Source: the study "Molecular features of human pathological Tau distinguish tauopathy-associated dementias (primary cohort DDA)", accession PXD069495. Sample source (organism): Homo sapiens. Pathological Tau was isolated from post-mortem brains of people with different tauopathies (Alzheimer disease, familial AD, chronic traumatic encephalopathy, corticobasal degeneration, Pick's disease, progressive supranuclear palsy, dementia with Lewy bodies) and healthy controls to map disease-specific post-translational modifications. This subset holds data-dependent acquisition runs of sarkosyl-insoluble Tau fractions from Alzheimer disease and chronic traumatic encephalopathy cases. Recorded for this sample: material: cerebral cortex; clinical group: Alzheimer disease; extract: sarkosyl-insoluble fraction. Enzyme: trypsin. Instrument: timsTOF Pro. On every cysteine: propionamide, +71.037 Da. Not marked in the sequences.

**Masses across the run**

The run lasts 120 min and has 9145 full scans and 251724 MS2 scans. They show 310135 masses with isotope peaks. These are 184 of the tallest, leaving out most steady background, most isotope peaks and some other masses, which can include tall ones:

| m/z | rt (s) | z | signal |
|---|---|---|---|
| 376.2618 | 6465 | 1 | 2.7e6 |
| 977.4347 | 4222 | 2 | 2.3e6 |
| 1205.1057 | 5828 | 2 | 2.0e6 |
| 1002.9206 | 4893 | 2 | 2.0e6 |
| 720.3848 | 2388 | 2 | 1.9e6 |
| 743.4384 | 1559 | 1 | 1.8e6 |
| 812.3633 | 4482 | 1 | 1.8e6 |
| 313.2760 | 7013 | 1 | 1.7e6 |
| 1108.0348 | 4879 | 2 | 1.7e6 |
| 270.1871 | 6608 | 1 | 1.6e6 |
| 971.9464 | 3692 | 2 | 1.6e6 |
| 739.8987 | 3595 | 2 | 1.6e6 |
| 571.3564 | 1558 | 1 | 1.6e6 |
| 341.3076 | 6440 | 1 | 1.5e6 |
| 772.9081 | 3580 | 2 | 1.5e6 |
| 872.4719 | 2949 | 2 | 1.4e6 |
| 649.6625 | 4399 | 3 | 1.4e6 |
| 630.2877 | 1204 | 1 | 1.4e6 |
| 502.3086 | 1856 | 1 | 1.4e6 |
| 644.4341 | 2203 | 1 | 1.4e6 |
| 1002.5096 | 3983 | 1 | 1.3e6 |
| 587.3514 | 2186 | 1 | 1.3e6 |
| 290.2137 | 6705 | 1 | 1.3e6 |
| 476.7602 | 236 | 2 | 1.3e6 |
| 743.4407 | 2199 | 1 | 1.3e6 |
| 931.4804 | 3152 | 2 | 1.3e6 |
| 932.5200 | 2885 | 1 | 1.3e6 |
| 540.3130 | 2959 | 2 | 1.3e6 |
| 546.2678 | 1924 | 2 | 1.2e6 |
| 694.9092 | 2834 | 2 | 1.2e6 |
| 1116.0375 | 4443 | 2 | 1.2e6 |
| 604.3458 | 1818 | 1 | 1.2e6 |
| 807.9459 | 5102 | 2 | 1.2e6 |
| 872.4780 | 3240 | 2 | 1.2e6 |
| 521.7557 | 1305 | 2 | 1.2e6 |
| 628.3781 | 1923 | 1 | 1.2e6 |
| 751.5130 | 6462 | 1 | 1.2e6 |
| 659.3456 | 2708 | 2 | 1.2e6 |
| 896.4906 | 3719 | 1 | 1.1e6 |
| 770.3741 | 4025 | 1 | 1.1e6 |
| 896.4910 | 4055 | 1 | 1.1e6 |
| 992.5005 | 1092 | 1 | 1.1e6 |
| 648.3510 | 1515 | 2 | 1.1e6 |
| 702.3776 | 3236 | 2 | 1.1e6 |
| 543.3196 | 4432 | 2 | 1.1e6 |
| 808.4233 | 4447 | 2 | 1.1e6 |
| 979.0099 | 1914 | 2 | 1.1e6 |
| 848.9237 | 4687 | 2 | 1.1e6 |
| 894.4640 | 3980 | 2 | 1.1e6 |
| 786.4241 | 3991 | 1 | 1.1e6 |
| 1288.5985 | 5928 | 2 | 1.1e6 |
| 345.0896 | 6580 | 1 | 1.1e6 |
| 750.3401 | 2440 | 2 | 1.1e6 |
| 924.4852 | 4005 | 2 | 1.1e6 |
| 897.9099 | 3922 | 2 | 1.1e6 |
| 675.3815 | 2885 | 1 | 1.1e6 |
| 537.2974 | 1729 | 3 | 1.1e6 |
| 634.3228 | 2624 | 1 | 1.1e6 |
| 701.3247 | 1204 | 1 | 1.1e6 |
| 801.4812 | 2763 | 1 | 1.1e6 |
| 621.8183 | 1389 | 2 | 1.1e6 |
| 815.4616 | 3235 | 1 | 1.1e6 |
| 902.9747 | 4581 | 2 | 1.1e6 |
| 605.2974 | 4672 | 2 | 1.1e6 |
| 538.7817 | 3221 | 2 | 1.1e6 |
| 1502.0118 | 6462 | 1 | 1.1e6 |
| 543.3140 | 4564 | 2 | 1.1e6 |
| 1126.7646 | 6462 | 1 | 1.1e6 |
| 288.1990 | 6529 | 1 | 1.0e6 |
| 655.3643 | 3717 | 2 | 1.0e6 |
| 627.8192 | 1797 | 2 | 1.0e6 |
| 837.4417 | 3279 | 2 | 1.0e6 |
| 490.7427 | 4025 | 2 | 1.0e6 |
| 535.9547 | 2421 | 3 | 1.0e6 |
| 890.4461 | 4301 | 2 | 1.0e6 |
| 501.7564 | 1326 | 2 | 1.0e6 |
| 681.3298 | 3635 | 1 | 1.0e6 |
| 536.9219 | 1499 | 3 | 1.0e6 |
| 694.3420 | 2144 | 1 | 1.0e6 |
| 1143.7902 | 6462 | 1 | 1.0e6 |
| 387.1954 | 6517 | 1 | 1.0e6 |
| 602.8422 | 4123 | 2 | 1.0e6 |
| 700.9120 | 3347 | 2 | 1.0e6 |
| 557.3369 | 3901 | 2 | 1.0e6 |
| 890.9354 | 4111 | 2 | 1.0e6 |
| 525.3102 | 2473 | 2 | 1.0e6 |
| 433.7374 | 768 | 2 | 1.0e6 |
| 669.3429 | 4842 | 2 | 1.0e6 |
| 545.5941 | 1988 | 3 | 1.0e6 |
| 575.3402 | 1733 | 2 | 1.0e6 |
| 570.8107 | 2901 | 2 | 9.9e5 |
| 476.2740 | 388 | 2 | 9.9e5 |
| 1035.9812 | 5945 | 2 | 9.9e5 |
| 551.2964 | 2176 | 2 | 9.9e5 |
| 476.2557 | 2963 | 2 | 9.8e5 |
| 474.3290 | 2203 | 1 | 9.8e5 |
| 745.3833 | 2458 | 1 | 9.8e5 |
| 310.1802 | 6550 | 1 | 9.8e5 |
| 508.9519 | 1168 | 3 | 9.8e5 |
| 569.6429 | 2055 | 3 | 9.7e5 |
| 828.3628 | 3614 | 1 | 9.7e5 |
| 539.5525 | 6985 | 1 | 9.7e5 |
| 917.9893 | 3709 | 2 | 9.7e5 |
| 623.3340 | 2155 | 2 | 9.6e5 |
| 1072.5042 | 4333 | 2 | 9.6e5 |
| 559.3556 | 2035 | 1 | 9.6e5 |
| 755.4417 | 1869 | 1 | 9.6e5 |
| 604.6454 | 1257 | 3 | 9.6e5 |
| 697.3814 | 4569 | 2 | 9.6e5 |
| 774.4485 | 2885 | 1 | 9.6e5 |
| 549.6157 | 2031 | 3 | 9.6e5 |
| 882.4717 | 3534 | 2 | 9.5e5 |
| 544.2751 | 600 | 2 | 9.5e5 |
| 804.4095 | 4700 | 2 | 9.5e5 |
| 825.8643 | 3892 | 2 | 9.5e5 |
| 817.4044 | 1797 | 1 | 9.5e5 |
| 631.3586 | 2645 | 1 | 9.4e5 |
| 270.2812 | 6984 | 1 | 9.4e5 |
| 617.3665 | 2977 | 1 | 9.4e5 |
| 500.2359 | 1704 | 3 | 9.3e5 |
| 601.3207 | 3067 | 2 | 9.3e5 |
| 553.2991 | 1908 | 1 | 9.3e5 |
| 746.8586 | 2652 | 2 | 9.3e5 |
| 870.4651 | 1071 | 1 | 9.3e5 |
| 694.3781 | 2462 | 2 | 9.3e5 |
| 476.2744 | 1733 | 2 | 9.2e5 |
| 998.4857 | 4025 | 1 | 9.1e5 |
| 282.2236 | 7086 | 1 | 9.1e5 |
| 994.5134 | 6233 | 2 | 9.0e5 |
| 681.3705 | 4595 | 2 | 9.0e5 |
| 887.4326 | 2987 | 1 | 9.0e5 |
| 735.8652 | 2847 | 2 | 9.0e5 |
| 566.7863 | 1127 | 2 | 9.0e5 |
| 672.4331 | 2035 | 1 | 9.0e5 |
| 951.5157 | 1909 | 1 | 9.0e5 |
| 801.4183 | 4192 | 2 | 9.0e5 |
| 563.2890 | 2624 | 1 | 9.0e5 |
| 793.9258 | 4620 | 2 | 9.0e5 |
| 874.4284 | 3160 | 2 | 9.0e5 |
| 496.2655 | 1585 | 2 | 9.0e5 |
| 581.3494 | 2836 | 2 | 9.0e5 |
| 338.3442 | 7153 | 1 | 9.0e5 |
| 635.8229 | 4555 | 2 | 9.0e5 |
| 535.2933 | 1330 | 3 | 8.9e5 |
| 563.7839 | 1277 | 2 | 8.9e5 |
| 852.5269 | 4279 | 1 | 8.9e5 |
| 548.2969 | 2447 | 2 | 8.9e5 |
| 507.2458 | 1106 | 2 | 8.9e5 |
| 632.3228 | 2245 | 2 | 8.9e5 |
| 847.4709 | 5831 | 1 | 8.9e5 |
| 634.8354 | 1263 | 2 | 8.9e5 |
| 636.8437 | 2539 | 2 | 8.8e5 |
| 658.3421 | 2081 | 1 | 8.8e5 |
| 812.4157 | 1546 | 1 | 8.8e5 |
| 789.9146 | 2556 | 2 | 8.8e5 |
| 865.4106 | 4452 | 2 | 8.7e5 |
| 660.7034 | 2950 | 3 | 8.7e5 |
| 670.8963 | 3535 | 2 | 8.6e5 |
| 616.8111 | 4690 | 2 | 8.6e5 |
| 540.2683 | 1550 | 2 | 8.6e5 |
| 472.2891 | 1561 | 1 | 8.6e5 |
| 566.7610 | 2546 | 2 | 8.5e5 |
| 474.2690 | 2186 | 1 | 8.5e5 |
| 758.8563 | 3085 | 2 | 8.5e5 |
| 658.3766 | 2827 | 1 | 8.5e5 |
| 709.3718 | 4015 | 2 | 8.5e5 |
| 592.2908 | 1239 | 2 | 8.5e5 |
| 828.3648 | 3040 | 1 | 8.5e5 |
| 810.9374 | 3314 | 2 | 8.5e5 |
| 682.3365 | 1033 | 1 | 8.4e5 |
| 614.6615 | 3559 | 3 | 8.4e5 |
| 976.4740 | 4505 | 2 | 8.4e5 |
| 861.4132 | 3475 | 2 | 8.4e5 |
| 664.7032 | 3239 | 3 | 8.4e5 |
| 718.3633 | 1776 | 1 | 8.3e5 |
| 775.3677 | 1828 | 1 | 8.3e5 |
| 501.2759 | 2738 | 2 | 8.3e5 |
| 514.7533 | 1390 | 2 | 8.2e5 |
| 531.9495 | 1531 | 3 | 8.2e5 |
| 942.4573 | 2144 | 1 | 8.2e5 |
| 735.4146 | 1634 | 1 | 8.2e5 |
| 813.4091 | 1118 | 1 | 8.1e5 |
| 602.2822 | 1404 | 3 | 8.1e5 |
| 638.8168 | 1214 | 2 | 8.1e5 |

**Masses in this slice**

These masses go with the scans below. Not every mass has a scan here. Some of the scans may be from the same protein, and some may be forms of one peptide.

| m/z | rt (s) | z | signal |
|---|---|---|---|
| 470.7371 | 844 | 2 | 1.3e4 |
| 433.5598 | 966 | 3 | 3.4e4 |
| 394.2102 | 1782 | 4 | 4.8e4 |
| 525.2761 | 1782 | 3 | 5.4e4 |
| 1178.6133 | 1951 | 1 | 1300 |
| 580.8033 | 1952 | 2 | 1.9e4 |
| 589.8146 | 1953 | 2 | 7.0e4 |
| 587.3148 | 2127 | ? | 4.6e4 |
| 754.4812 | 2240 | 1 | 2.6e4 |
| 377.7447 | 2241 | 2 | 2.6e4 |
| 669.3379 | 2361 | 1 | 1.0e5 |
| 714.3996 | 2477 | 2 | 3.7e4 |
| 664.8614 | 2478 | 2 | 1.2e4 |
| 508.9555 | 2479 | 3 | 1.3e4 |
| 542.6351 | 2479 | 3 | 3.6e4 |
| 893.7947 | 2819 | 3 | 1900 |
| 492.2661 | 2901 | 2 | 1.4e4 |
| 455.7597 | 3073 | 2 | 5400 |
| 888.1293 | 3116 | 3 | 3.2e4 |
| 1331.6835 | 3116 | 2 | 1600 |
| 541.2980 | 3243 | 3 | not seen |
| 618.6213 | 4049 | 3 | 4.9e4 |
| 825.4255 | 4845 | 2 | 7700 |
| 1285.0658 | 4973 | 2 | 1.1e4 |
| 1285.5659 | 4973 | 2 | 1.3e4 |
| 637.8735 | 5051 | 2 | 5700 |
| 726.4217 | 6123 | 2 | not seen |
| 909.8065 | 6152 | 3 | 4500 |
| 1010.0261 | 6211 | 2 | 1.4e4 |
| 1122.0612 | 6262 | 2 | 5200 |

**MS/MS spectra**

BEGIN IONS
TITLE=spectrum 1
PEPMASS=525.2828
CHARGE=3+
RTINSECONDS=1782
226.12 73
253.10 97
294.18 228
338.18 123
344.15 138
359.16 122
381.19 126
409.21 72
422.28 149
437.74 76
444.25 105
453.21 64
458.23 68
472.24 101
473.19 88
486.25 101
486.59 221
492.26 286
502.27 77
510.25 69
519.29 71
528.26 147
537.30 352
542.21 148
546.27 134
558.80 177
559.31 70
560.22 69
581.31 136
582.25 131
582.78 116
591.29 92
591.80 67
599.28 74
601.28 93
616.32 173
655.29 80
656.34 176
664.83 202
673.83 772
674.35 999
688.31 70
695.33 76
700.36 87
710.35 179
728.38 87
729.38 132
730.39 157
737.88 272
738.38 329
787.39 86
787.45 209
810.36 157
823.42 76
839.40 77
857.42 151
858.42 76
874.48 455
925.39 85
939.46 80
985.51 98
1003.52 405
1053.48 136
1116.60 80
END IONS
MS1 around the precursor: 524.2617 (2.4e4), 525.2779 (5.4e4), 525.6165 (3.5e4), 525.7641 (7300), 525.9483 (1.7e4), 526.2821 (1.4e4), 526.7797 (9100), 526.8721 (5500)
First choice: VKDDIESLHDKFK
Match confidence: 0.99
Source protein: Cytoplasmic dynein 1 heavy chain 1 (DYNC1H1, Q14204)
Peak assignments: {"253.10": "internal HD", "294.18": "y2", "338.18": "internal SLH", "344.15": "internal DDI", "359.16": "internal KDD", "381.19": "internal HDK", "422.28": "y3", "437.74": "y7^2+", "453.21": "internal SLHD", "458.23": "b4", "472.24": "internal KDDI", "473.19": "internal DDIE", "492.26": "y12^3+", "502.27": "y8^2+", "519.29": "y4-H2O", "528.26": "internal HDKF", "537.30": "y4", "558.80": "y9^2+", "616.32": "y10^2+", "664.83": "y11-H2O^2+", "673.83": "y11^2+", "700.36": "b6", "729.38": "y12-NH3^2+", "737.88": "y12^2+", "738.38": "y12^2+ 13C", "787.39": "b7", "787.45": "y6", "874.48": "y7", "985.51": "y8-H2O", "1003.52": "y8", "1116.60": "y9"}

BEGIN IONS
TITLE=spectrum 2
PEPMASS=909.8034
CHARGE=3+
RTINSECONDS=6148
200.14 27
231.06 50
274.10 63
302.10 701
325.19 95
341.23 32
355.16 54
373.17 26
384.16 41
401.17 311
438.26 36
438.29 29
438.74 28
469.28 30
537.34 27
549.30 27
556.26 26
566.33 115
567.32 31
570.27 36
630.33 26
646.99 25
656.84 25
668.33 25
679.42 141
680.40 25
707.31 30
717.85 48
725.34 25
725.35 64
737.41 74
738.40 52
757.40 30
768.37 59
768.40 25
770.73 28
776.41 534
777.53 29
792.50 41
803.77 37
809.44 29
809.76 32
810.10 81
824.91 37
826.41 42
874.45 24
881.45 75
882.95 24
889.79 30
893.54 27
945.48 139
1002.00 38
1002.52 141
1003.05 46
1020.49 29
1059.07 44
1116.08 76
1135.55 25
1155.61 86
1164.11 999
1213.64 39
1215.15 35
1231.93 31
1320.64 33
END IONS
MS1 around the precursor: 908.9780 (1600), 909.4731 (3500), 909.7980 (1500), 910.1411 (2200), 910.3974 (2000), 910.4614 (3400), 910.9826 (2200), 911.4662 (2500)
First choice: DDAVPNLIQLITNSVEMHAYTVQR
Match confidence: 0.90
Source protein: AP-1 complex subunit gamma-1 (AP1G1, O43747)
Peak assignments: {"231.06": "b2", "274.10": "a3", "302.10": "b3", "325.19": "internal PNL", "401.17": "b4", "566.33": "internal PNLIQ", "717.85": "y12^2+", "725.35": "b7", "768.37": "y13^2+", "809.44": "y21^3+", "824.91": "y14^2+", "874.45": "y7", "881.45": "y15^2+", "945.48": "y16^2+", "1002.00": "y17^2+", "1155.61": "y20-NH3^2+", "1164.11": "y20^2+", "1213.64": "y21^2+", "1320.64": "y11"}

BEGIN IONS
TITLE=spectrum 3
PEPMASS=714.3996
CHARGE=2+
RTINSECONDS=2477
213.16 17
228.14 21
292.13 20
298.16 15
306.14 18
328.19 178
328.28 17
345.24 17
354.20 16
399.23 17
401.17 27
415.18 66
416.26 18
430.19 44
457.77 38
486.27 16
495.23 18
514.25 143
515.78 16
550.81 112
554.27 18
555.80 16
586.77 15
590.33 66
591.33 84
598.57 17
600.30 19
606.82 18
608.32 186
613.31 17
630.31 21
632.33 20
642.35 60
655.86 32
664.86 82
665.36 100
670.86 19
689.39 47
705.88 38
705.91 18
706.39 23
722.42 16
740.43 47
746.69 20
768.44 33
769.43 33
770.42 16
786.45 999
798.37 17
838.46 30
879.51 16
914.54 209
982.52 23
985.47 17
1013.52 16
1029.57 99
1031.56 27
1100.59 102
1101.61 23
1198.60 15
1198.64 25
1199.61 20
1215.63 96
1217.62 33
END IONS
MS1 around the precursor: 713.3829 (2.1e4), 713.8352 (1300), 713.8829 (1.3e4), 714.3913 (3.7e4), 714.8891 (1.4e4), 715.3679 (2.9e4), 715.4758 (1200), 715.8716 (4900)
First choice: VIDADKPVSSQLR
Match confidence: 0.99
Source protein: Cytoplasmic dynein 1 heavy chain 1 (DYNC1H1, Q14204)
Peak assignments: {"328.19": "b3", "399.23": "b4", "415.18": "internal IDAD", "416.26": "y3", "430.19": "internal DADK", "457.77": "y8^2+", "486.27": "y4-NH3", "514.25": "b5", "550.81": "y10^2+", "590.33": "y5", "608.32": "y11^2+", "642.35": "b6", "655.86": "y12-H2O^2+", "664.86": "y12^2+", "665.36": "y12^2+ 13C", "689.39": "y6", "705.88": "precursor-NH3^2+", "768.44": "y7-H2O", "769.43": "y7-NH3", "786.45": "y7", "838.46": "b8", "914.54": "y8", "1029.57": "y9", "1100.59": "y10", "1198.60": "y11-NH3", "1215.63": "y11"}

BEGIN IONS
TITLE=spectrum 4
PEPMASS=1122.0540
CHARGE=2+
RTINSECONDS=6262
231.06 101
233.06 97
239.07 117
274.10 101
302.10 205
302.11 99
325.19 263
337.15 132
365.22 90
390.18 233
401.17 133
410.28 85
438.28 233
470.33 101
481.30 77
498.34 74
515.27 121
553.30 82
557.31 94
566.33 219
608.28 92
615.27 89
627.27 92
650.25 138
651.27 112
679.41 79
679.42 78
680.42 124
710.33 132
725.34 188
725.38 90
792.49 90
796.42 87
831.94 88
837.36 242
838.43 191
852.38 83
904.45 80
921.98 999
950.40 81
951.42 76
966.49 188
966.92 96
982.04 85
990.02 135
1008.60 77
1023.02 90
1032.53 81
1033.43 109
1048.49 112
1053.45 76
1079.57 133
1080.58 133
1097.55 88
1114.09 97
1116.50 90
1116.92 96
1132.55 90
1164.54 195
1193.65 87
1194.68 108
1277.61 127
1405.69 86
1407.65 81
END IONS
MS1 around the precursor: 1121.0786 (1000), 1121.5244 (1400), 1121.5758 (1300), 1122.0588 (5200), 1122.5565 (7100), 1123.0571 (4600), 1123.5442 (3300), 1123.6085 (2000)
Against scan 2, this peptide measures about 484.29 Da lighter. Recurring here: that scan's b2, b3, b4 and b7. Moved by the same mass, divided by the ion's charge: scan 2's y20^2+ to 921.98 (y16^2+ here).
First choice: DDAVPNLIQLITNSVEMHAY
Match confidence: 0.99
Source protein: AP-1 complex subunit gamma-1 (AP1G1, O43747)
Peak assignments: {"231.06": "b2", "274.10": "a3", "302.10": "b3", "325.19": "internal PNL", "390.18": "y3", "401.17": "b4", "566.33": "internal PNLIQ", "650.25": "y5", "725.34": "b7", "838.43": "b8", "921.98": "y16^2+", "950.40": "y8", "966.49": "b9", "1023.02": "b19-NH3^2+", "1033.43": "y9-H2O", "1079.57": "b10", "1080.58": "b10 13C", "1164.54": "y10", "1277.61": "y11", "1405.69": "y12"}

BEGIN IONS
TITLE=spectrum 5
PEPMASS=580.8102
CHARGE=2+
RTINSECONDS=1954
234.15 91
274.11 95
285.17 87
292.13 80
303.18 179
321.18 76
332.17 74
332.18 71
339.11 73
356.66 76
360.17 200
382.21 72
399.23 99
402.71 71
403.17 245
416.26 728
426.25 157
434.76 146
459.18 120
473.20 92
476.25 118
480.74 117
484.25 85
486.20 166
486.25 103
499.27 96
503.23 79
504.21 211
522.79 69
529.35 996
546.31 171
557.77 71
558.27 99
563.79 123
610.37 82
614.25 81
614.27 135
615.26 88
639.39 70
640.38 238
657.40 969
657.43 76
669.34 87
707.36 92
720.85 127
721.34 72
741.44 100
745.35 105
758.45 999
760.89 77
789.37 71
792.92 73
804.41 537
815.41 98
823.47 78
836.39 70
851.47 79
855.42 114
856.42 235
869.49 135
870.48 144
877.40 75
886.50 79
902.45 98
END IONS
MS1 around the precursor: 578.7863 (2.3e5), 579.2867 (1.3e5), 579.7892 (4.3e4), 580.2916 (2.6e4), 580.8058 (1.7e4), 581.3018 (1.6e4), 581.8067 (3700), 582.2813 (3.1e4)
First choice: (-18.01)-EYQTQLIQR
Match confidence: 0.75
Source protein: Cytoplasmic dynein 1 heavy chain 1 (DYNC1H1, Q14204), if the peptide is right
Peak assignments: {"292.13": "internal YQ", "303.18": "y2", "399.23": "y3-NH3", "403.17": "b3", "416.26": "y3", "434.76": "y7-H2O^2+", "486.20": "b4-H2O", "504.21": "b4", "529.35": "y4", "614.25": "b5-H2O", "640.38": "y5-NH3", "657.40": "y5", "745.35": "b6", "758.45": "y6", "869.49": "y7-NH3", "886.50": "y7"}

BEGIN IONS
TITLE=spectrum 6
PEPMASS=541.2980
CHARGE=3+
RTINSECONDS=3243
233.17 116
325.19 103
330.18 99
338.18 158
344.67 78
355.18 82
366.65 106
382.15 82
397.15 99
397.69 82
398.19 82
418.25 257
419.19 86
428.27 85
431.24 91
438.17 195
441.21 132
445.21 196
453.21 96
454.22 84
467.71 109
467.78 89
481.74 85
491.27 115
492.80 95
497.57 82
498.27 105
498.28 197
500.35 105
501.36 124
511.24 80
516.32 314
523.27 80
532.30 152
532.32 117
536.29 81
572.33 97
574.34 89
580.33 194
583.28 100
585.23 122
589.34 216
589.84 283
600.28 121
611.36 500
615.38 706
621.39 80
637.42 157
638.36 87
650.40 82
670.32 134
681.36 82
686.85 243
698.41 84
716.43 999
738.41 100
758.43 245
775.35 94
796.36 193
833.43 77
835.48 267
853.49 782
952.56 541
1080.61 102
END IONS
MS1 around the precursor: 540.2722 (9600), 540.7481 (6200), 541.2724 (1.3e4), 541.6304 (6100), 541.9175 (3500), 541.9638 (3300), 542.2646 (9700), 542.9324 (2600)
First choice: FLS(-18.01)DPQVHTVLVER
Match confidence: 0.45
Could also be: FLSD(-18.01)PQVHTVLVER - 0.40
Source protein: Cytoplasmic dynein 1 heavy chain 1 (DYNC1H1, Q14204)
Peak assignments for the leading candidate: {"233.17": "a2", "330.18": "b3", "338.18": "internal VHT", "418.25": "y7-H2O^2+", "445.21": "b4", "467.78": "y8-H2O^2+", "516.32": "y4", "532.30": "y9-NH3^2+", "580.33": "y10-H2O^2+", "589.34": "y10^2+", "589.84": "y10^2+ 13C", "615.38": "y5", "670.32": "b6", "681.36": "y12^2+", "698.41": "y6-H2O", "716.43": "y6", "835.48": "y7-H2O", "853.49": "y7", "952.56": "y8", "1080.61": "y9"}

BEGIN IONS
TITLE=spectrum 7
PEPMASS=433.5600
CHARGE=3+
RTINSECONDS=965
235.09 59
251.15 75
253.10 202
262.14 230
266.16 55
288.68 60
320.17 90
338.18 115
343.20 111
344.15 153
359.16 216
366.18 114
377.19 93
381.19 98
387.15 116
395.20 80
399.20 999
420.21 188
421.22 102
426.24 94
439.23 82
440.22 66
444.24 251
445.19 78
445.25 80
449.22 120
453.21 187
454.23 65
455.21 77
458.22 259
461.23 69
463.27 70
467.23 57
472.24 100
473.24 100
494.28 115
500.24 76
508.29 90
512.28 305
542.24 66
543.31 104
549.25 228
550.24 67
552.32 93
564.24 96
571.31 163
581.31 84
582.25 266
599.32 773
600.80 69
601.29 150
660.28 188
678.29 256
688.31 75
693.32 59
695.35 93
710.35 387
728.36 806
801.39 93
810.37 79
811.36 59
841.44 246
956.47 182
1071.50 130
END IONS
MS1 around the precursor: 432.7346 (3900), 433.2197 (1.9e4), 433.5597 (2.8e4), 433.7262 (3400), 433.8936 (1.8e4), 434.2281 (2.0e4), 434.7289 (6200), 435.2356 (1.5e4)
Compared with scan 1, the neutral mass is about 275.17 Da lighter. The peaks in common include scan 1's b4. Shifted by that mass: scan 1's y4 to 262.14 (y2 here), y6 to 512.28 (y4 here), y7 to 599.32 (y5 here), y8 to 728.36 (y6 here), y9 to 841.44 (y7 here).
First choice: VKDDIESLHDK
Match confidence: 0.99
Source protein: Cytoplasmic dynein 1 heavy chain 1 (DYNC1H1, Q14204)
Peak assignments: {"251.15": "internal LH", "253.10": "internal HD", "262.14": "y2", "320.17": "internal SLH-H2O", "338.18": "internal SLH", "343.20": "b3", "359.16": "internal KDD", "366.18": "internal LHD", "381.19": "y3-H2O", "399.20": "y3", "421.22": "y7^2+", "440.22": "b4-H2O", "445.19": "internal DIES", "453.21": "internal SLHD", "458.22": "b4", "467.23": "internal ESLH", "494.28": "y4-H2O", "512.28": "y4", "543.31": "a5", "571.31": "b5", "581.31": "y5-H2O", "599.32": "y5", "710.35": "y6-H2O", "728.36": "y6", "841.44": "y7", "956.47": "y8", "1071.50": "y9"}

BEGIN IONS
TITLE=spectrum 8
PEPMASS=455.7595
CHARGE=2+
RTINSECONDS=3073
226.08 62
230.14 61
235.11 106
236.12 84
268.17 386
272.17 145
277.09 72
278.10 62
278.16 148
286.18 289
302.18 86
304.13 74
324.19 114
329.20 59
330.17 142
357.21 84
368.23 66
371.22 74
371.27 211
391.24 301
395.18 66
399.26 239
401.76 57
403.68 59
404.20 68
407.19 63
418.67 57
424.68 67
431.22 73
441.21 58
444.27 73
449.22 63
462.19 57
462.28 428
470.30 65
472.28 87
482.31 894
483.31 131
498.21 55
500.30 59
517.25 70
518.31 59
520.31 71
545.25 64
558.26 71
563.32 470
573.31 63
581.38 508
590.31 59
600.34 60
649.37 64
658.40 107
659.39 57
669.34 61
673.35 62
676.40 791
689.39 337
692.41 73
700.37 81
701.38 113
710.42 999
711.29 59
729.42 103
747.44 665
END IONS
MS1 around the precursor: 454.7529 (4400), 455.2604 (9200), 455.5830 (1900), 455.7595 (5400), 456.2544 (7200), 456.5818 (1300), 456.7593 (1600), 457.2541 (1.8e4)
First choice: YALTAIMK
Match confidence: 0.98
Source protein: AP-1 complex subunit gamma-1 (AP1G1, O43747) (or a close relative)
Peak assignments: {"235.11": "b2", "268.17": "internal ALT-H2O", "278.16": "y2", "286.18": "internal ALT", "357.21": "internal ALTA", "391.24": "y3", "399.26": "internal LTAI", "431.22": "b4-H2O", "462.28": "y4", "563.32": "y5", "658.40": "y6-H2O", "659.39": "y6-NH3", "676.40": "y6", "729.42": "y7-H2O", "747.44": "y7"}

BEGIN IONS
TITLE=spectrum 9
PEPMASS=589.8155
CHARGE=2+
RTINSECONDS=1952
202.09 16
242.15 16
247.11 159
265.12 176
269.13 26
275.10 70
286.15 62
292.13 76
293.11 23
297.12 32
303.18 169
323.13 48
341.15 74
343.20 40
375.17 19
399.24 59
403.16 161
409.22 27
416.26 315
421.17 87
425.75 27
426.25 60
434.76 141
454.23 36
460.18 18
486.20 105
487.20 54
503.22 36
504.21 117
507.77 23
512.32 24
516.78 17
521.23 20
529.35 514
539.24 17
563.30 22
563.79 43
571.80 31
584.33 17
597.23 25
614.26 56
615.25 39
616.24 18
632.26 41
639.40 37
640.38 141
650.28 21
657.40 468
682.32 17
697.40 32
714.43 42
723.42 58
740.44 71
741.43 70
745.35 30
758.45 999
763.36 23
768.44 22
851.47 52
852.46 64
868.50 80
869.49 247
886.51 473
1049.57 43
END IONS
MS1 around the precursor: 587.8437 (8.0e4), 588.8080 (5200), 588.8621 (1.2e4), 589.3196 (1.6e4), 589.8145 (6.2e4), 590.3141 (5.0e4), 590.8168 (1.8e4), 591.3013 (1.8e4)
First choice: EYQTQLIQR
Match confidence: 0.99
Source protein: Cytoplasmic dynein 1 heavy chain 1 (DYNC1H1, Q14204)
Peak assignments: {"242.15": "internal QL", "265.12": "a2", "275.10": "b2-H2O", "286.15": "y2-NH3", "292.13": "internal YQ", "293.11": "b2", "303.18": "y2", "343.20": "internal TQL", "399.24": "y3-NH3", "403.16": "b3-H2O", "416.26": "y3", "421.17": "b3", "434.76": "y7-H2O^2+", "504.21": "b4-H2O", "512.32": "y4-NH3", "516.78": "y8-NH3^2+", "521.23": "internal YQTQ", "529.35": "y4", "632.26": "b5-H2O", "640.38": "y5-NH3", "650.28": "b5", "657.40": "y5", "740.44": "y6-H2O", "741.43": "y6-NH3", "745.35": "b6-H2O", "758.45": "y6", "763.36": "b6", "868.50": "y7-H2O", "869.49": "y7-NH3", "886.51": "y7", "1049.57": "y8"}

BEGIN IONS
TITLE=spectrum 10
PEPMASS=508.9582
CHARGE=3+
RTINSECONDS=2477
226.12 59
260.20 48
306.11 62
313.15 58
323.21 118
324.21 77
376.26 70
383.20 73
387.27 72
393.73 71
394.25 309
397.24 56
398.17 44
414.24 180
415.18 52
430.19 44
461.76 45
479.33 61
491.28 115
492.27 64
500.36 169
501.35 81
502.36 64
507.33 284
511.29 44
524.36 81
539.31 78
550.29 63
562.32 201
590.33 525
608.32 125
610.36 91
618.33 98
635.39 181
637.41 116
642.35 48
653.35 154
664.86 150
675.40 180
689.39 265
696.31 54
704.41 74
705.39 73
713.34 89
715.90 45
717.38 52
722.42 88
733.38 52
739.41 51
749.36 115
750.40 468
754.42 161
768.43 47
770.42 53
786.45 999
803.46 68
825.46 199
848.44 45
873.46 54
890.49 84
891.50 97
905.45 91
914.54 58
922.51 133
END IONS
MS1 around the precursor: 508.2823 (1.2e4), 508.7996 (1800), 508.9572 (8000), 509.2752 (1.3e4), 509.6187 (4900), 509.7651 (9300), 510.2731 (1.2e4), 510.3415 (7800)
Against scan 3, this peptide measures about 97.07 Da heavier. The peaks in common include that scan's y5, y6, y7, y8, y11^2+ and y12^2+. Moved by the same mass: that scan's b6 to 739.41 (b7 here).
First choice: PVIDADKPVSSQLR
Match confidence: 0.85
Source protein: Cytoplasmic dynein 1 heavy chain 1 (DYNC1H1, Q14204)
Peak assignments: {"393.73": "y7^2+", "415.18": "internal IDAD", "430.19": "internal DADK", "590.33": "y5", "608.32": "y11^2+", "664.86": "y12^2+", "689.39": "y6", "705.39": "y13-H2O^2+", "739.41": "b7", "768.43": "y7-H2O", "786.45": "y7", "914.54": "y8"}

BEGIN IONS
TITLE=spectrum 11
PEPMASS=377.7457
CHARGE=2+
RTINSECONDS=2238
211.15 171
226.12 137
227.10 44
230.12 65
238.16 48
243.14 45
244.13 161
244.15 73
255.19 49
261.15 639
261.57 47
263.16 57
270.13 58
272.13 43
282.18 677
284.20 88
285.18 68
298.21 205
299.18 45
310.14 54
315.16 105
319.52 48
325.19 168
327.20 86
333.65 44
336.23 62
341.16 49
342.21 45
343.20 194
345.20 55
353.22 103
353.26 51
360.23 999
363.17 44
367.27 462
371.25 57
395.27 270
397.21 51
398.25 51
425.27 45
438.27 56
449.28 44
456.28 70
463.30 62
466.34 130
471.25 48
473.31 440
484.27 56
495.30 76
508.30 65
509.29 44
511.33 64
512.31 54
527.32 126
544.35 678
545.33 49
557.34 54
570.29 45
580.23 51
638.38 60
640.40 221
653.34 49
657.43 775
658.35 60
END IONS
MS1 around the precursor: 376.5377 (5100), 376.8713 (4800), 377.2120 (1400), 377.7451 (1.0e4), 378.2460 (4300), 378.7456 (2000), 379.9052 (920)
First choice: PLAIVNK
Match confidence: 0.98
Source protein: Cytoplasmic dynein 1 heavy chain 1 (DYNC1H1, Q14204)
Peak assignments: {"211.15": "b2", "244.13": "y2-NH3", "261.15": "y2", "282.18": "b3", "284.20": "internal AIV", "327.20": "internal IVN", "343.20": "y3-NH3", "360.23": "y3", "367.27": "a4", "395.27": "b4", "456.28": "y4-NH3", "473.31": "y4", "527.32": "y5-NH3", "544.35": "y5", "640.40": "y6-NH3", "657.43": "y6"}

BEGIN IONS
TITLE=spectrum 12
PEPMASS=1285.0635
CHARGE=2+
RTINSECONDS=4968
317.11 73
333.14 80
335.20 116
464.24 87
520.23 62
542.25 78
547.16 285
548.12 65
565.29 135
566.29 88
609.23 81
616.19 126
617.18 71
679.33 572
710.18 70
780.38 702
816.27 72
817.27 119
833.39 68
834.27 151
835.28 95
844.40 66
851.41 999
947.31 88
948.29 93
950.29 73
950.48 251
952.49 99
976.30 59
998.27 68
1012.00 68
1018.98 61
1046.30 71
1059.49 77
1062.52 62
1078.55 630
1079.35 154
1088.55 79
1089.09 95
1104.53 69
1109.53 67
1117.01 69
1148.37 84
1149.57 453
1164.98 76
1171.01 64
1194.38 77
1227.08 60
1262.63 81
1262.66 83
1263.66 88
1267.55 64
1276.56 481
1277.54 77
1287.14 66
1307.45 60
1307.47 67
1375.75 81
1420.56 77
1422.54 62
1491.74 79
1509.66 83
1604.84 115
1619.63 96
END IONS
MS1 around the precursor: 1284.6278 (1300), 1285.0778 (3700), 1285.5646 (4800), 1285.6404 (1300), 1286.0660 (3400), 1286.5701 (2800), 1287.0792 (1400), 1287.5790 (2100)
First choice: NDDDSSEAMNDILAQVATNTETSK
Match confidence: 0.99
Source protein: AP-1 complex subunit gamma-1 (AP1G1, O43747)
Peak assignments: {"317.11": "a3", "464.24": "y4", "547.16": "b5", "565.29": "y5", "616.19": "b6-H2O", "679.33": "y6", "780.38": "y7", "816.27": "b8-H2O", "833.39": "y8-H2O", "834.27": "b8", "851.41": "y8", "947.31": "b9-H2O", "948.29": "b9-NH3", "950.48": "y9", "1012.00": "y19^2+", "1078.55": "y10", "1079.35": "b10", "1149.57": "y11", "1194.38": "b11", "1262.66": "y12", "1263.66": "y12 13C", "1276.56": "precursor-NH3^2+", "1307.47": "b12", "1375.75": "y13", "1420.56": "b13", "1604.84": "y15", "1619.63": "b15"}

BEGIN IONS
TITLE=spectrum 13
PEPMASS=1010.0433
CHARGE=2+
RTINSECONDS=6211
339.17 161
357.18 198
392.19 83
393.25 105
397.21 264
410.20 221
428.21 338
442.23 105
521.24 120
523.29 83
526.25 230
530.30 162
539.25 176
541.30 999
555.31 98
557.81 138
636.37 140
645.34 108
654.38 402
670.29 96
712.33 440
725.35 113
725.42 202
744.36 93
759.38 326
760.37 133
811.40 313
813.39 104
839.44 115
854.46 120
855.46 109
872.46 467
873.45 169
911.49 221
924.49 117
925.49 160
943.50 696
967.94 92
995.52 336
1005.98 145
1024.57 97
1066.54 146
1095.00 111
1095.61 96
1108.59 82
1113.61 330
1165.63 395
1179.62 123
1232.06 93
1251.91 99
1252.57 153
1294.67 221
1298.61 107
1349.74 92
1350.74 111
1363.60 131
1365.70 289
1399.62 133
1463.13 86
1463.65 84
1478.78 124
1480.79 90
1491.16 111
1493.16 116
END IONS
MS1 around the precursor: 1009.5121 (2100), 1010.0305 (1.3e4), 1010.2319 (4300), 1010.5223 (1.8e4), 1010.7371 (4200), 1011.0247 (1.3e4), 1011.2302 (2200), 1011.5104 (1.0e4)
First choice: EVQALIAEGIALVWESYK
Match confidence: 0.99
Source protein: Cytoplasmic dynein 1 heavy chain 1 (DYNC1H1, Q14204)
Peak assignments: {"339.17": "b3-H2O", "357.18": "b3", "397.21": "y3", "410.20": "b4-H2O", "428.21": "b4", "523.29": "b5-H2O", "526.25": "y4", "541.30": "b5", "636.37": "b6-H2O", "654.38": "b6", "712.33": "y5", "725.42": "b7", "811.40": "y6", "854.46": "b8", "911.49": "b9", "924.49": "y7", "995.52": "y8", "1024.57": "b10", "1095.61": "b11", "1108.59": "y9", "1165.63": "y10", "1294.67": "y11", "1365.70": "y12", "1478.78": "y13"}
Probable second peptide in the scan: EVYFMGLIDILTQYDAK, charge 2, m/z 1010.01; its peaks: b4 539.25, b5 670.29, y6 725.35, y9 1066.54, y10 1179.62, y12 1349.74

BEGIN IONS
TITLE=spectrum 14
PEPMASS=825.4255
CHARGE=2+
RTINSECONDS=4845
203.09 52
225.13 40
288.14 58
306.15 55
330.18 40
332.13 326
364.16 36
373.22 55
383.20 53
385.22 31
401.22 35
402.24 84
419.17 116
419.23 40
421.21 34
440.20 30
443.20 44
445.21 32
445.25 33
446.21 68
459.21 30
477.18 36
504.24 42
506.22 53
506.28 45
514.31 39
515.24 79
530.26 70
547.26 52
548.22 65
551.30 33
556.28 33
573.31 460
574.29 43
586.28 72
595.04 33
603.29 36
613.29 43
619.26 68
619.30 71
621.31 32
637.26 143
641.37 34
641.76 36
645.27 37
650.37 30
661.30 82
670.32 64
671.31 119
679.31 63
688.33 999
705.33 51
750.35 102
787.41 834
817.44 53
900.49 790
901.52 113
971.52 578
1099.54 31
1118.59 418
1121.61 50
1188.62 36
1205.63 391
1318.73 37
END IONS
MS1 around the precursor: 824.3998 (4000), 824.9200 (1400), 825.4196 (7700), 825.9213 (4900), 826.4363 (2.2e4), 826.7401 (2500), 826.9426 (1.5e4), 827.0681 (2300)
First choice: AMELSFALVN(+0.98)GNNIR
Match confidence: 0.98
Source protein: AP-1 complex subunit gamma-1 (AP1G1, O43747)
Peak assignments: {"203.09": "b2", "332.13": "b3", "385.22": "y3-NH3", "402.24": "y3", "419.23": "internal LSFA", "445.21": "b4", "556.28": "y5-NH3", "573.31": "y5", "661.30": "b6-H2O", "671.31": "y6-NH3", "679.31": "b6", "688.33": "y6", "750.35": "b7", "787.41": "y7", "900.49": "y8", "971.52": "y9", "1118.59": "y10", "1205.63": "y11"}

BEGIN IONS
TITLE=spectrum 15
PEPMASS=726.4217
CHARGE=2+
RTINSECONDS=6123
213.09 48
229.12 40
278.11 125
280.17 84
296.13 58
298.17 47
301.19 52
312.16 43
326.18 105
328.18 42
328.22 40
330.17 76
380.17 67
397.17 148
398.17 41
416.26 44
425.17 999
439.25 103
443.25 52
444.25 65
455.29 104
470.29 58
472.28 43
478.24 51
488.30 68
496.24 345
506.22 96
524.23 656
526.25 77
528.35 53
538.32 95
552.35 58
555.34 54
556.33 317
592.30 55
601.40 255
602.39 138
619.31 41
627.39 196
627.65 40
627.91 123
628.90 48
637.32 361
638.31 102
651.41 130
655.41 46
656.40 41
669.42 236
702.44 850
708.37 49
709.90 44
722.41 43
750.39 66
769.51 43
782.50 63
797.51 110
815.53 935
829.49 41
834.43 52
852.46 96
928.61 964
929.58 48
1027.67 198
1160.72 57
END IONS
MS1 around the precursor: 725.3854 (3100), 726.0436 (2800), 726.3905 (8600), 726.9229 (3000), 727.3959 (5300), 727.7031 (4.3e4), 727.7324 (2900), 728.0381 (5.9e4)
First choice: (-18.01)-ESPEVLLTLDILK
Match confidence: 0.75
Source protein: Cytoplasmic dynein 1 heavy chain 1 (DYNC1H1, Q14204), if the peptide is right
Peak assignments: {"229.12": "internal EV", "278.11": "b3-H2O", "296.13": "b3", "328.22": "internal LLT", "330.17": "internal TLD", "397.17": "a4", "425.17": "b4", "439.25": "internal PEVL", "443.25": "internal LTLD", "455.29": "internal EVLL", "470.29": "y4-H2O", "488.30": "y4", "496.24": "a5", "506.22": "b5-H2O", "524.23": "b5", "601.40": "y5", "619.31": "b6-H2O", "627.39": "y11^2+", "637.32": "b6", "702.44": "y6", "722.41": "a7", "750.39": "b7", "797.51": "y7-H2O", "815.53": "y7", "928.61": "y8", "1027.67": "y9"}

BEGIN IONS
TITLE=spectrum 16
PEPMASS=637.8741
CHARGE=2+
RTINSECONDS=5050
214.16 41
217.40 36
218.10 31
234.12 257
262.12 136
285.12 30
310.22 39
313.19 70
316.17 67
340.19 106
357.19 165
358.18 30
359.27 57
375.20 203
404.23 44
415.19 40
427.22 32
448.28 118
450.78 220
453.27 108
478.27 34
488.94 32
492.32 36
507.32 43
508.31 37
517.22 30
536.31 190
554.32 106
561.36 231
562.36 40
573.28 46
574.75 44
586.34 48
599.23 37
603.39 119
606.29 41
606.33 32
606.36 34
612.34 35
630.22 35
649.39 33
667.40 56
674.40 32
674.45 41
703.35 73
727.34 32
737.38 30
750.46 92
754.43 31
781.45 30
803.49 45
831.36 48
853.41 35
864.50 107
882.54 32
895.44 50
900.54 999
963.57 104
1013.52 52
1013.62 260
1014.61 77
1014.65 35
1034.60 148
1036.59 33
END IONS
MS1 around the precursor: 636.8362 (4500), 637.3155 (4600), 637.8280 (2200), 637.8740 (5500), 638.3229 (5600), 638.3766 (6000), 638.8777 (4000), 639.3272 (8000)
First choice: NFLPEIITLSK
Match confidence: 0.99
Source protein: Cytoplasmic dynein 1 heavy chain 1 (DYNC1H1, Q14204)
Peak assignments: {"234.12": "a2", "262.12": "b2", "340.19": "internal LPE", "357.19": "b3-H2O", "358.18": "b3-NH3", "375.20": "b3", "448.28": "y4", "450.78": "y8^2+", "453.27": "internal LPEI", "507.32": "y9^2+", "554.32": "internal PEIIT", "561.36": "y5", "667.40": "internal PEIITL", "674.45": "y6", "803.49": "y7", "882.54": "y8-H2O", "900.54": "y8", "1013.62": "y9"}

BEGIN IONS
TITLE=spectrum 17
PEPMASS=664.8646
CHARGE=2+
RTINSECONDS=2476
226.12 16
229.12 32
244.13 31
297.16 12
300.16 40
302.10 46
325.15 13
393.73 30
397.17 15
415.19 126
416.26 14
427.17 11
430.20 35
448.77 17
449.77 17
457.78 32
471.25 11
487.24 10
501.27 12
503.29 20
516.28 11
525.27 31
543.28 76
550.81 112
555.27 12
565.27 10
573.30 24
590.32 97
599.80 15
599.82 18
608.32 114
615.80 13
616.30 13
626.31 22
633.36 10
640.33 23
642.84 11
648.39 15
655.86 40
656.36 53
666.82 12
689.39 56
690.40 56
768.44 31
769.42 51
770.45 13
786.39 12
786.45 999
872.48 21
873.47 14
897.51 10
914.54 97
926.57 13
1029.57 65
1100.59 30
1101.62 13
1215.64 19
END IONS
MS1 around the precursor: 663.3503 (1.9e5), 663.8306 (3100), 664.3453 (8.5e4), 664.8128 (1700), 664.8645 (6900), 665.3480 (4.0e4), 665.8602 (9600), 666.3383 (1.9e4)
Against scan 3, this peptide measures about 99.07 Da lighter. Shared peaks include that scan's y7, y8, y8^2+, y9, y10, y10^2+, y11 and y11^2+. Shifted by that mass: scan 3's b3 to 229.12 (b2 here), b4 to 300.16 (b3 here), b5 to 415.19 (b4 here), b6 to 543.28 (b5 here).
First choice: IDADKPVSSQLR
Match confidence: 0.99
Source protein: Cytoplasmic dynein 1 heavy chain 1 (DYNC1H1, Q14204)
Peak assignments: {"229.12": "b2", "244.13": "internal DK", "300.16": "b3", "393.73": "y7^2+", "397.17": "b4-H2O", "415.19": "b4", "416.26": "y3", "430.20": "internal DADK", "448.77": "y8-H2O^2+", "457.78": "y8^2+", "503.29": "y4", "525.27": "b5-H2O", "543.28": "b5", "550.81": "y10^2+", "573.30": "y5-NH3", "590.32": "y5", "599.80": "y11-NH3^2+", "608.32": "y11^2+", "640.33": "b6", "655.86": "precursor-H2O^2+", "656.36": "precursor-H2O^2+ 13C", "689.39": "y6", "768.44": "y7-H2O", "769.42": "y7-NH3", "786.45": "y7", "897.51": "y8-NH3", "914.54": "y8", "1029.57": "y9", "1100.59": "y10", "1215.64": "y11"}

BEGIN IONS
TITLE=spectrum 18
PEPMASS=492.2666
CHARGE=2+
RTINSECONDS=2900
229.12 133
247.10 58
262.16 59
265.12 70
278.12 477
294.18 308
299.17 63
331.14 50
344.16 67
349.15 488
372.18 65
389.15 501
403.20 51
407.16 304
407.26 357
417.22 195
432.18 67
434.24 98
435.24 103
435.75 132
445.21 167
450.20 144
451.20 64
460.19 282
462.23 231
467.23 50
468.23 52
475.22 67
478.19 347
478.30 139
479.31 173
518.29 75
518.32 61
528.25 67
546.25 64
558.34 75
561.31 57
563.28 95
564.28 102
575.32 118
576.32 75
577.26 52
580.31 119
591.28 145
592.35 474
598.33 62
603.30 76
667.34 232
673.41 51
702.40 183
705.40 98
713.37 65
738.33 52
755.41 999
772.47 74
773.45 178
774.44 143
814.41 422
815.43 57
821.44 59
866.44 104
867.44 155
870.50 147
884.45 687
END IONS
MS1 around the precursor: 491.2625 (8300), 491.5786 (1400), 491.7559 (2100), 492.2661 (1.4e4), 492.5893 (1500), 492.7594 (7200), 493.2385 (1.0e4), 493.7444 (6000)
First choice: VEYNALFK
Match confidence: 0.99
Source protein: AP-1 complex subunit gamma-1 (AP1G1, O43747)
Peak assignments: {"229.12": "b2", "294.18": "y2", "299.17": "internal NAL", "349.15": "internal YNA", "389.15": "internal EYN-H2O", "407.16": "internal EYN", "407.26": "y3", "462.23": "internal YNAL", "478.19": "internal EYNA", "478.30": "y4", "575.32": "y5-NH3", "577.26": "b5", "592.35": "y5", "755.41": "y6", "866.44": "y7-H2O", "884.45": "y7"}

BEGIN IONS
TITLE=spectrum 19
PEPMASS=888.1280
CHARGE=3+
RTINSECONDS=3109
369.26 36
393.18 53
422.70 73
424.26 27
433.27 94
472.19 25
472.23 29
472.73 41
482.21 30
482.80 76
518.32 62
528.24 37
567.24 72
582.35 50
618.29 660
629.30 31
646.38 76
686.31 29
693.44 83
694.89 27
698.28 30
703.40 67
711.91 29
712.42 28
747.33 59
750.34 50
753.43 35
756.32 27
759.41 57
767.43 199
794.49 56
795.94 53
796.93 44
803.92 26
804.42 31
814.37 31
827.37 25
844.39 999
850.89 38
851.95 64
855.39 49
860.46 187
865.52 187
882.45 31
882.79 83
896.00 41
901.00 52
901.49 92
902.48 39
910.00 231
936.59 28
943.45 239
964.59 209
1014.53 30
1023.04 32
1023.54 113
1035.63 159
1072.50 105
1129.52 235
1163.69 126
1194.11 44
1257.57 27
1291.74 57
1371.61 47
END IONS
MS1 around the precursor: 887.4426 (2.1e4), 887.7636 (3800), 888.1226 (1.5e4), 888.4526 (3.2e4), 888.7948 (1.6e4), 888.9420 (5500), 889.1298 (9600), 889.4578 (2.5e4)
First choice: VLRPQVTAVAQQNQGEVPEPQDMK
Match confidence: 0.99
Source protein: Cytoplasmic dynein 1 heavy chain 1 (DYNC1H1, Q14204)
Peak assignments: {"369.26": "b3", "393.18": "y3", "422.70": "y7^2+", "424.26": "b8-H2O^2+", "433.27": "b8^2+", "472.23": "y8^2+", "482.80": "b9^2+", "518.32": "b10^2+", "528.24": "y9-NH3^2+", "567.24": "internal PEPQD", "582.35": "b11^2+", "618.29": "y5", "629.30": "y11^2+", "646.38": "b12^2+", "686.31": "y12^2+", "693.44": "b6", "694.89": "b13-NH3^2+", "698.28": "internal PEPQDM", "703.40": "b13^2+", "747.33": "y6", "750.34": "y13^2+", "767.43": "b14^2+", "794.49": "b7", "795.94": "b15^2+", "814.37": "y14^2+", "844.39": "y7", "851.95": "b16-NH3^2+", "860.46": "b16^2+", "865.52": "b8", "882.45": "precursor-NH3^3+", "882.79": "precursor-NH3^3+ 13C", "901.00": "b17-H2O^2+", "901.49": "b17-NH3^2+", "910.00": "b17^2+", "936.59": "a9", "943.45": "y8", "964.59": "b9", "1014.53": "b19-NH3^2+", "1023.04": "b19^2+", "1035.63": "b10", "1072.50": "y9", "1129.52": "y10", "1163.69": "b11", "1257.57": "y11", "1291.74": "b12", "1371.61": "y12"}

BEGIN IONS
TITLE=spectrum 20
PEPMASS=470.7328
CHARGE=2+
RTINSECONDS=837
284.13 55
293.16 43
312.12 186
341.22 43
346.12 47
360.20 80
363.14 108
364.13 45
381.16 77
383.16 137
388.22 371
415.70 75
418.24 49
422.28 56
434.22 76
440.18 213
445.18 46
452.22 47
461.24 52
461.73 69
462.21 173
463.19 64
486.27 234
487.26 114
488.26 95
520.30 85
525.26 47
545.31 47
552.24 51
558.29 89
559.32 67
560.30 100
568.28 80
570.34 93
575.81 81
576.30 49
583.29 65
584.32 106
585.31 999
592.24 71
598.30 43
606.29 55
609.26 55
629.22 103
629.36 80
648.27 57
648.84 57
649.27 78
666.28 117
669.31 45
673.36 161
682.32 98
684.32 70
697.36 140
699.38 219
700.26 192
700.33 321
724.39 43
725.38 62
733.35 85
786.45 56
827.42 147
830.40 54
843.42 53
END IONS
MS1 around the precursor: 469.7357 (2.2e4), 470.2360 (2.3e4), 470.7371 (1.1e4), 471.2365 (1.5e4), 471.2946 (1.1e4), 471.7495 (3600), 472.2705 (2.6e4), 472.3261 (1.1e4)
First choice: ENHVEGQK
Match confidence: 0.99
Source protein: Cytoplasmic dynein 1 heavy chain 1 (DYNC1H1, Q14204)
Peak assignments: {"363.14": "b3-H2O", "364.13": "b3-NH3", "381.16": "b3", "461.24": "y4", "461.73": "precursor-H2O^2+", "462.21": "precursor-NH3^2+", "463.19": "b4-NH3", "560.30": "y5", "592.24": "b5-NH3", "609.26": "b5", "648.27": "b6-H2O", "649.27": "b6-NH3", "666.28": "b6", "697.36": "y6"}

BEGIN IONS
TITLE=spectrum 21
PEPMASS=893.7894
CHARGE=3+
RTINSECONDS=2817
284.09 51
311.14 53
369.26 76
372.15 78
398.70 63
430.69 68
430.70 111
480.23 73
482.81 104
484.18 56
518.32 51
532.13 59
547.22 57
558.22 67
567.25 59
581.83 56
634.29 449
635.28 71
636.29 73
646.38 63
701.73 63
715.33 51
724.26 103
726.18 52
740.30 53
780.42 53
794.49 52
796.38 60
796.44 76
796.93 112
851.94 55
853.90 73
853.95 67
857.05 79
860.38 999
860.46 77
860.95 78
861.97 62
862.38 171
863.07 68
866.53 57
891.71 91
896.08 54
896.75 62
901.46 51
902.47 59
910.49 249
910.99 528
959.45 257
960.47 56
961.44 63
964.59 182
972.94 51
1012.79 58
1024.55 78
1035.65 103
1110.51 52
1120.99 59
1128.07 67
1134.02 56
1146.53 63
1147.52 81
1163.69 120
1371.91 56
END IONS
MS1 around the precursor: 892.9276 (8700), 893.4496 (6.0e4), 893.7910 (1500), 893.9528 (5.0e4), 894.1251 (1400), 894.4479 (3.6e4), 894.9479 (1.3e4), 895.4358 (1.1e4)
Relative to scan 19, the neutral mass is about 16.98 Da heavier. Recurring here: scan 19's b3, b7, b9, b9^2+, b10^2+, b11 and b12^2+.
First choice: VLRPQVTAVAQQN(+0.98)QGEVPEPQDM(+15.99)K
Match confidence: 0.55
Could also be: VLRPQVTAVAQQN(+0.98)QGEVPEP(+15.99)QDMK - 0.20; VLRPQVTAVAQQNQ(+0.98)GEVPEPQDM(+15.99)K - 0.10
Source protein: Cytoplasmic dynein 1 heavy chain 1 (DYNC1H1, Q14204)
Peak assignments for the leading candidate: {"369.26": "b3", "372.15": "internal QQN(+0.98)", "398.70": "y7-CH4SO^2+", "430.69": "y7^2+", "480.23": "y8^2+", "482.81": "b9^2+", "518.32": "b10^2+", "634.29": "y5", "646.38": "b12^2+", "794.49": "b7", "796.38": "y7-CH4SO", "796.44": "b15^2+", "851.94": "b16-H2O^2+", "860.38": "y7", "860.95": "b16^2+", "910.49": "b17^2+", "910.99": "b17^2+ 13C", "959.45": "y8", "964.59": "b9", "1147.52": "y21-NH3^2+", "1163.69": "b11"}

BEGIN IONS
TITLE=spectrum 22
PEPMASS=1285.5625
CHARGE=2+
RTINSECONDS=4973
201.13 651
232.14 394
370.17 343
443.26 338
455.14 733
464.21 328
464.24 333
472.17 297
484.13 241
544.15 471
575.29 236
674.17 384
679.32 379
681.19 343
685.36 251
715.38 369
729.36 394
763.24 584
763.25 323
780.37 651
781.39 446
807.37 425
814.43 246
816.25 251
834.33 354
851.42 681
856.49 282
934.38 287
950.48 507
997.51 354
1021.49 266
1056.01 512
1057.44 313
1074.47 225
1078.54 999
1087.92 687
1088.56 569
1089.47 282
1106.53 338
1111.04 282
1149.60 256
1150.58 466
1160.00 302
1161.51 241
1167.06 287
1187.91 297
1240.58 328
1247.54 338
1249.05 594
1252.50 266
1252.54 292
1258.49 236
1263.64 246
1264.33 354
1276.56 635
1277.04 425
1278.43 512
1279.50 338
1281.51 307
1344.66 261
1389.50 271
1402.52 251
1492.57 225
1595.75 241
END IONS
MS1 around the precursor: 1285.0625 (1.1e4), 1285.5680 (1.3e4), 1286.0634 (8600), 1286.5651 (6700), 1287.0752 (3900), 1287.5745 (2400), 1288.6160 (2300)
Compared with scan 12, the neutral mass is about 1.00 Da heavier. The peaks in common include that scan's y4, y6, y7, y8, y9, y10 and y11.
First choice: NDDDSSEAMN(+0.98)DILAQVATNTETSK
Match confidence: 0.50
Could also be: NDDDSSEAMNDILAQVATNTETSK selected as M+1 - 0.10
Source protein: AP-1 complex subunit gamma-1 (AP1G1, O43747), if the peptide is right
Peak assignments for the leading candidate: {"464.24": "y4", "679.32": "y6", "763.24": "b7", "780.37": "y7", "816.25": "b8-H2O", "851.42": "y8", "950.48": "y9", "1056.01": "y20^2+", "1078.54": "y10", "1149.60": "y11", "1276.56": "precursor-H2O^2+", "1277.04": "precursor-NH3^2+", "1492.57": "b14"}

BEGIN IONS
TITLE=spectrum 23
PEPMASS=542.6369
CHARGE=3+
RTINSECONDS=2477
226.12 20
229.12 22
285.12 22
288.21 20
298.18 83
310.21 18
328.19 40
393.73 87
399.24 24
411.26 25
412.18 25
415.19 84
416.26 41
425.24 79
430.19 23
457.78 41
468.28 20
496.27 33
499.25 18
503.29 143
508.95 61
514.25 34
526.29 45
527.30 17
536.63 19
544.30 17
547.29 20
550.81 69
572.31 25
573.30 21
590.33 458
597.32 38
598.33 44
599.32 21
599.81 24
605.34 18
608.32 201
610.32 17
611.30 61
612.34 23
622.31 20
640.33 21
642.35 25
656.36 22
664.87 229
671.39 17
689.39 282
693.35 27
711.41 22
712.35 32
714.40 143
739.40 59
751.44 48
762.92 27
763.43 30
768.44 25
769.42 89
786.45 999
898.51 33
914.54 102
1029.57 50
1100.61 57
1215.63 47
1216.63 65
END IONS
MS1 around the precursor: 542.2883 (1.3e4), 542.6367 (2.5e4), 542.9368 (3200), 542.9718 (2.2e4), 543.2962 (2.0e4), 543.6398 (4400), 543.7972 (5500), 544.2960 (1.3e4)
Compared with scan 10, this peptide measures about 101.04 Da heavier. The two peak together, so the shorter may have broken off the longer in the ion source. Recurring here: scan 10's y5, y6, y7, y7^2+, y8, y11^2+ and y12^2+.
First choice: TPVIDADKPVSSQLR
Match confidence: 0.99
Source protein: Cytoplasmic dynein 1 heavy chain 1 (DYNC1H1, Q14204)
Peak assignments: {"288.21": "y2", "298.18": "b3", "310.21": "internal PVI", "328.19": "internal VID", "393.73": "y7^2+", "399.24": "y3-NH3", "411.26": "b4", "415.19": "internal IDAD", "416.26": "y3", "425.24": "internal PVID", "430.19": "internal DADK", "457.78": "y8^2+", "496.27": "internal PVIDA", "499.25": "internal PVSSQ", "503.29": "y4", "508.95": "y14^3+", "526.29": "b5", "536.63": "precursor-H2O^3+", "550.81": "y10^2+", "572.31": "y5-H2O", "573.30": "y5-NH3", "590.33": "y5", "597.32": "b6", "599.32": "y11-H2O^2+", "599.81": "y11-NH3^2+", "608.32": "y11^2+", "611.30": "internal PVIDAD", "612.34": "internal PVSSQL", "664.87": "y12^2+", "671.39": "y6-H2O", "689.39": "y6", "712.35": "b7", "714.40": "y13^2+", "762.92": "y14^2+", "763.43": "y14^2+ 13C", "768.44": "y7-H2O", "769.42": "y7-NH3", "786.45": "y7", "914.54": "y8", "1029.57": "y9", "1100.61": "y10", "1215.63": "y11", "1216.63": "y11 13C"}

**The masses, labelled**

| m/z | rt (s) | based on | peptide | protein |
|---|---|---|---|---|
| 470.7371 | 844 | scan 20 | ENHVEGQK | DYNC1H1 |
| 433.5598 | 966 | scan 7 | VKDDIESLHDK | DYNC1H1 |
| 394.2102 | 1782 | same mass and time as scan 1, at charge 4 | VKDDIESLHDKFK | DYNC1H1 |
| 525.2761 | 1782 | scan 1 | VKDDIESLHDKFK | DYNC1H1 |
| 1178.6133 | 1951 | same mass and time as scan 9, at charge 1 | EYQTQLIQR | DYNC1H1 |
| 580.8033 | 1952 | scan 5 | (-18.01)-EYQTQLIQR (uncertain) | DYNC1H1, if the peptide is right |
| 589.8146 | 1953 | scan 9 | EYQTQLIQR | DYNC1H1 |
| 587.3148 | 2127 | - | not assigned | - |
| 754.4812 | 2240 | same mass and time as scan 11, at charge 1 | PLAIVNK | DYNC1H1 |
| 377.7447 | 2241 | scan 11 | PLAIVNK | DYNC1H1 |
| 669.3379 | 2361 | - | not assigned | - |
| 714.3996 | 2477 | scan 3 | VIDADKPVSSQLR | DYNC1H1 |
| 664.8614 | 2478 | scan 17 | IDADKPVSSQLR | DYNC1H1 |
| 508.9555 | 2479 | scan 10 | PVIDADKPVSSQLR | DYNC1H1 |
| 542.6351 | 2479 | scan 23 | TPVIDADKPVSSQLR | DYNC1H1 |
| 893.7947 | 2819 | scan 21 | VLRPQVTAVAQQN(+0.98)QGEVPEPQDM(+15.99)K (site uncertain) | DYNC1H1 |
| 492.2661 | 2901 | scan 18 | VEYNALFK | AP1G1 |
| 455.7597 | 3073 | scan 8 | YALTAIMK | AP1G1 (or a close relative) |
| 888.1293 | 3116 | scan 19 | VLRPQVTAVAQQNQGEVPEPQDMK | DYNC1H1 |
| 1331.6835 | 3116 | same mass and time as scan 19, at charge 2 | VLRPQVTAVAQQNQGEVPEPQDMK | DYNC1H1 |
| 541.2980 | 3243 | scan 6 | FLS(-18.01)DPQVHTVLVER (site uncertain) | DYNC1H1 |
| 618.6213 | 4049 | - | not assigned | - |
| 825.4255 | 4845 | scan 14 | AMELSFALVN(+0.98)GNNIR | AP1G1 |
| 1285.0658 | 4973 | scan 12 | NDDDSSEAMNDILAQVATNTETSK | AP1G1 |
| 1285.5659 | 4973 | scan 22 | NDDDSSEAMN(+0.98)DILAQVATNTETSK (uncertain) | AP1G1, if the peptide is right |
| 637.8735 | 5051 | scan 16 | NFLPEIITLSK | DYNC1H1 |
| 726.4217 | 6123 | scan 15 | (-18.01)-ESPEVLLTLDILK (uncertain) | DYNC1H1, if the peptide is right |
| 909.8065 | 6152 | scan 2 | DDAVPNLIQLITNSVEMHAYTVQR | AP1G1 |
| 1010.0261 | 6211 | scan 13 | EVQALIAEGIALVWESYK | DYNC1H1 |
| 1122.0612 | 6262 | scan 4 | DDAVPNLIQLITNSVEMHAY | AP1G1 |

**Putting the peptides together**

- Scans 1, 3, 6, 7, 9, 10, 11, 13, 16, 17, 19, 20, 21 and 23: 13 peptides of Cytoplasmic dynein 1 heavy chain 1 (DYNC1H1, Q14204). These scans cover residues 68-81, 122-136, 483-506, 603-624, 674-681, 738-748, 761-767 and 811-828 of its 4646 residues. Scans 5 and 15 may belong here too.
- Scans 2, 4, 8, 12, 14 and 18: 6 peptides of AP-1 complex subunit gamma-1 (AP1G1, O43747). These scans cover residues 259-282, 365-379, 435-458, 525-532 and 564-571 of its 822 residues. 1 of the peptides could also come from a close relative. Scan 22 may belong here too.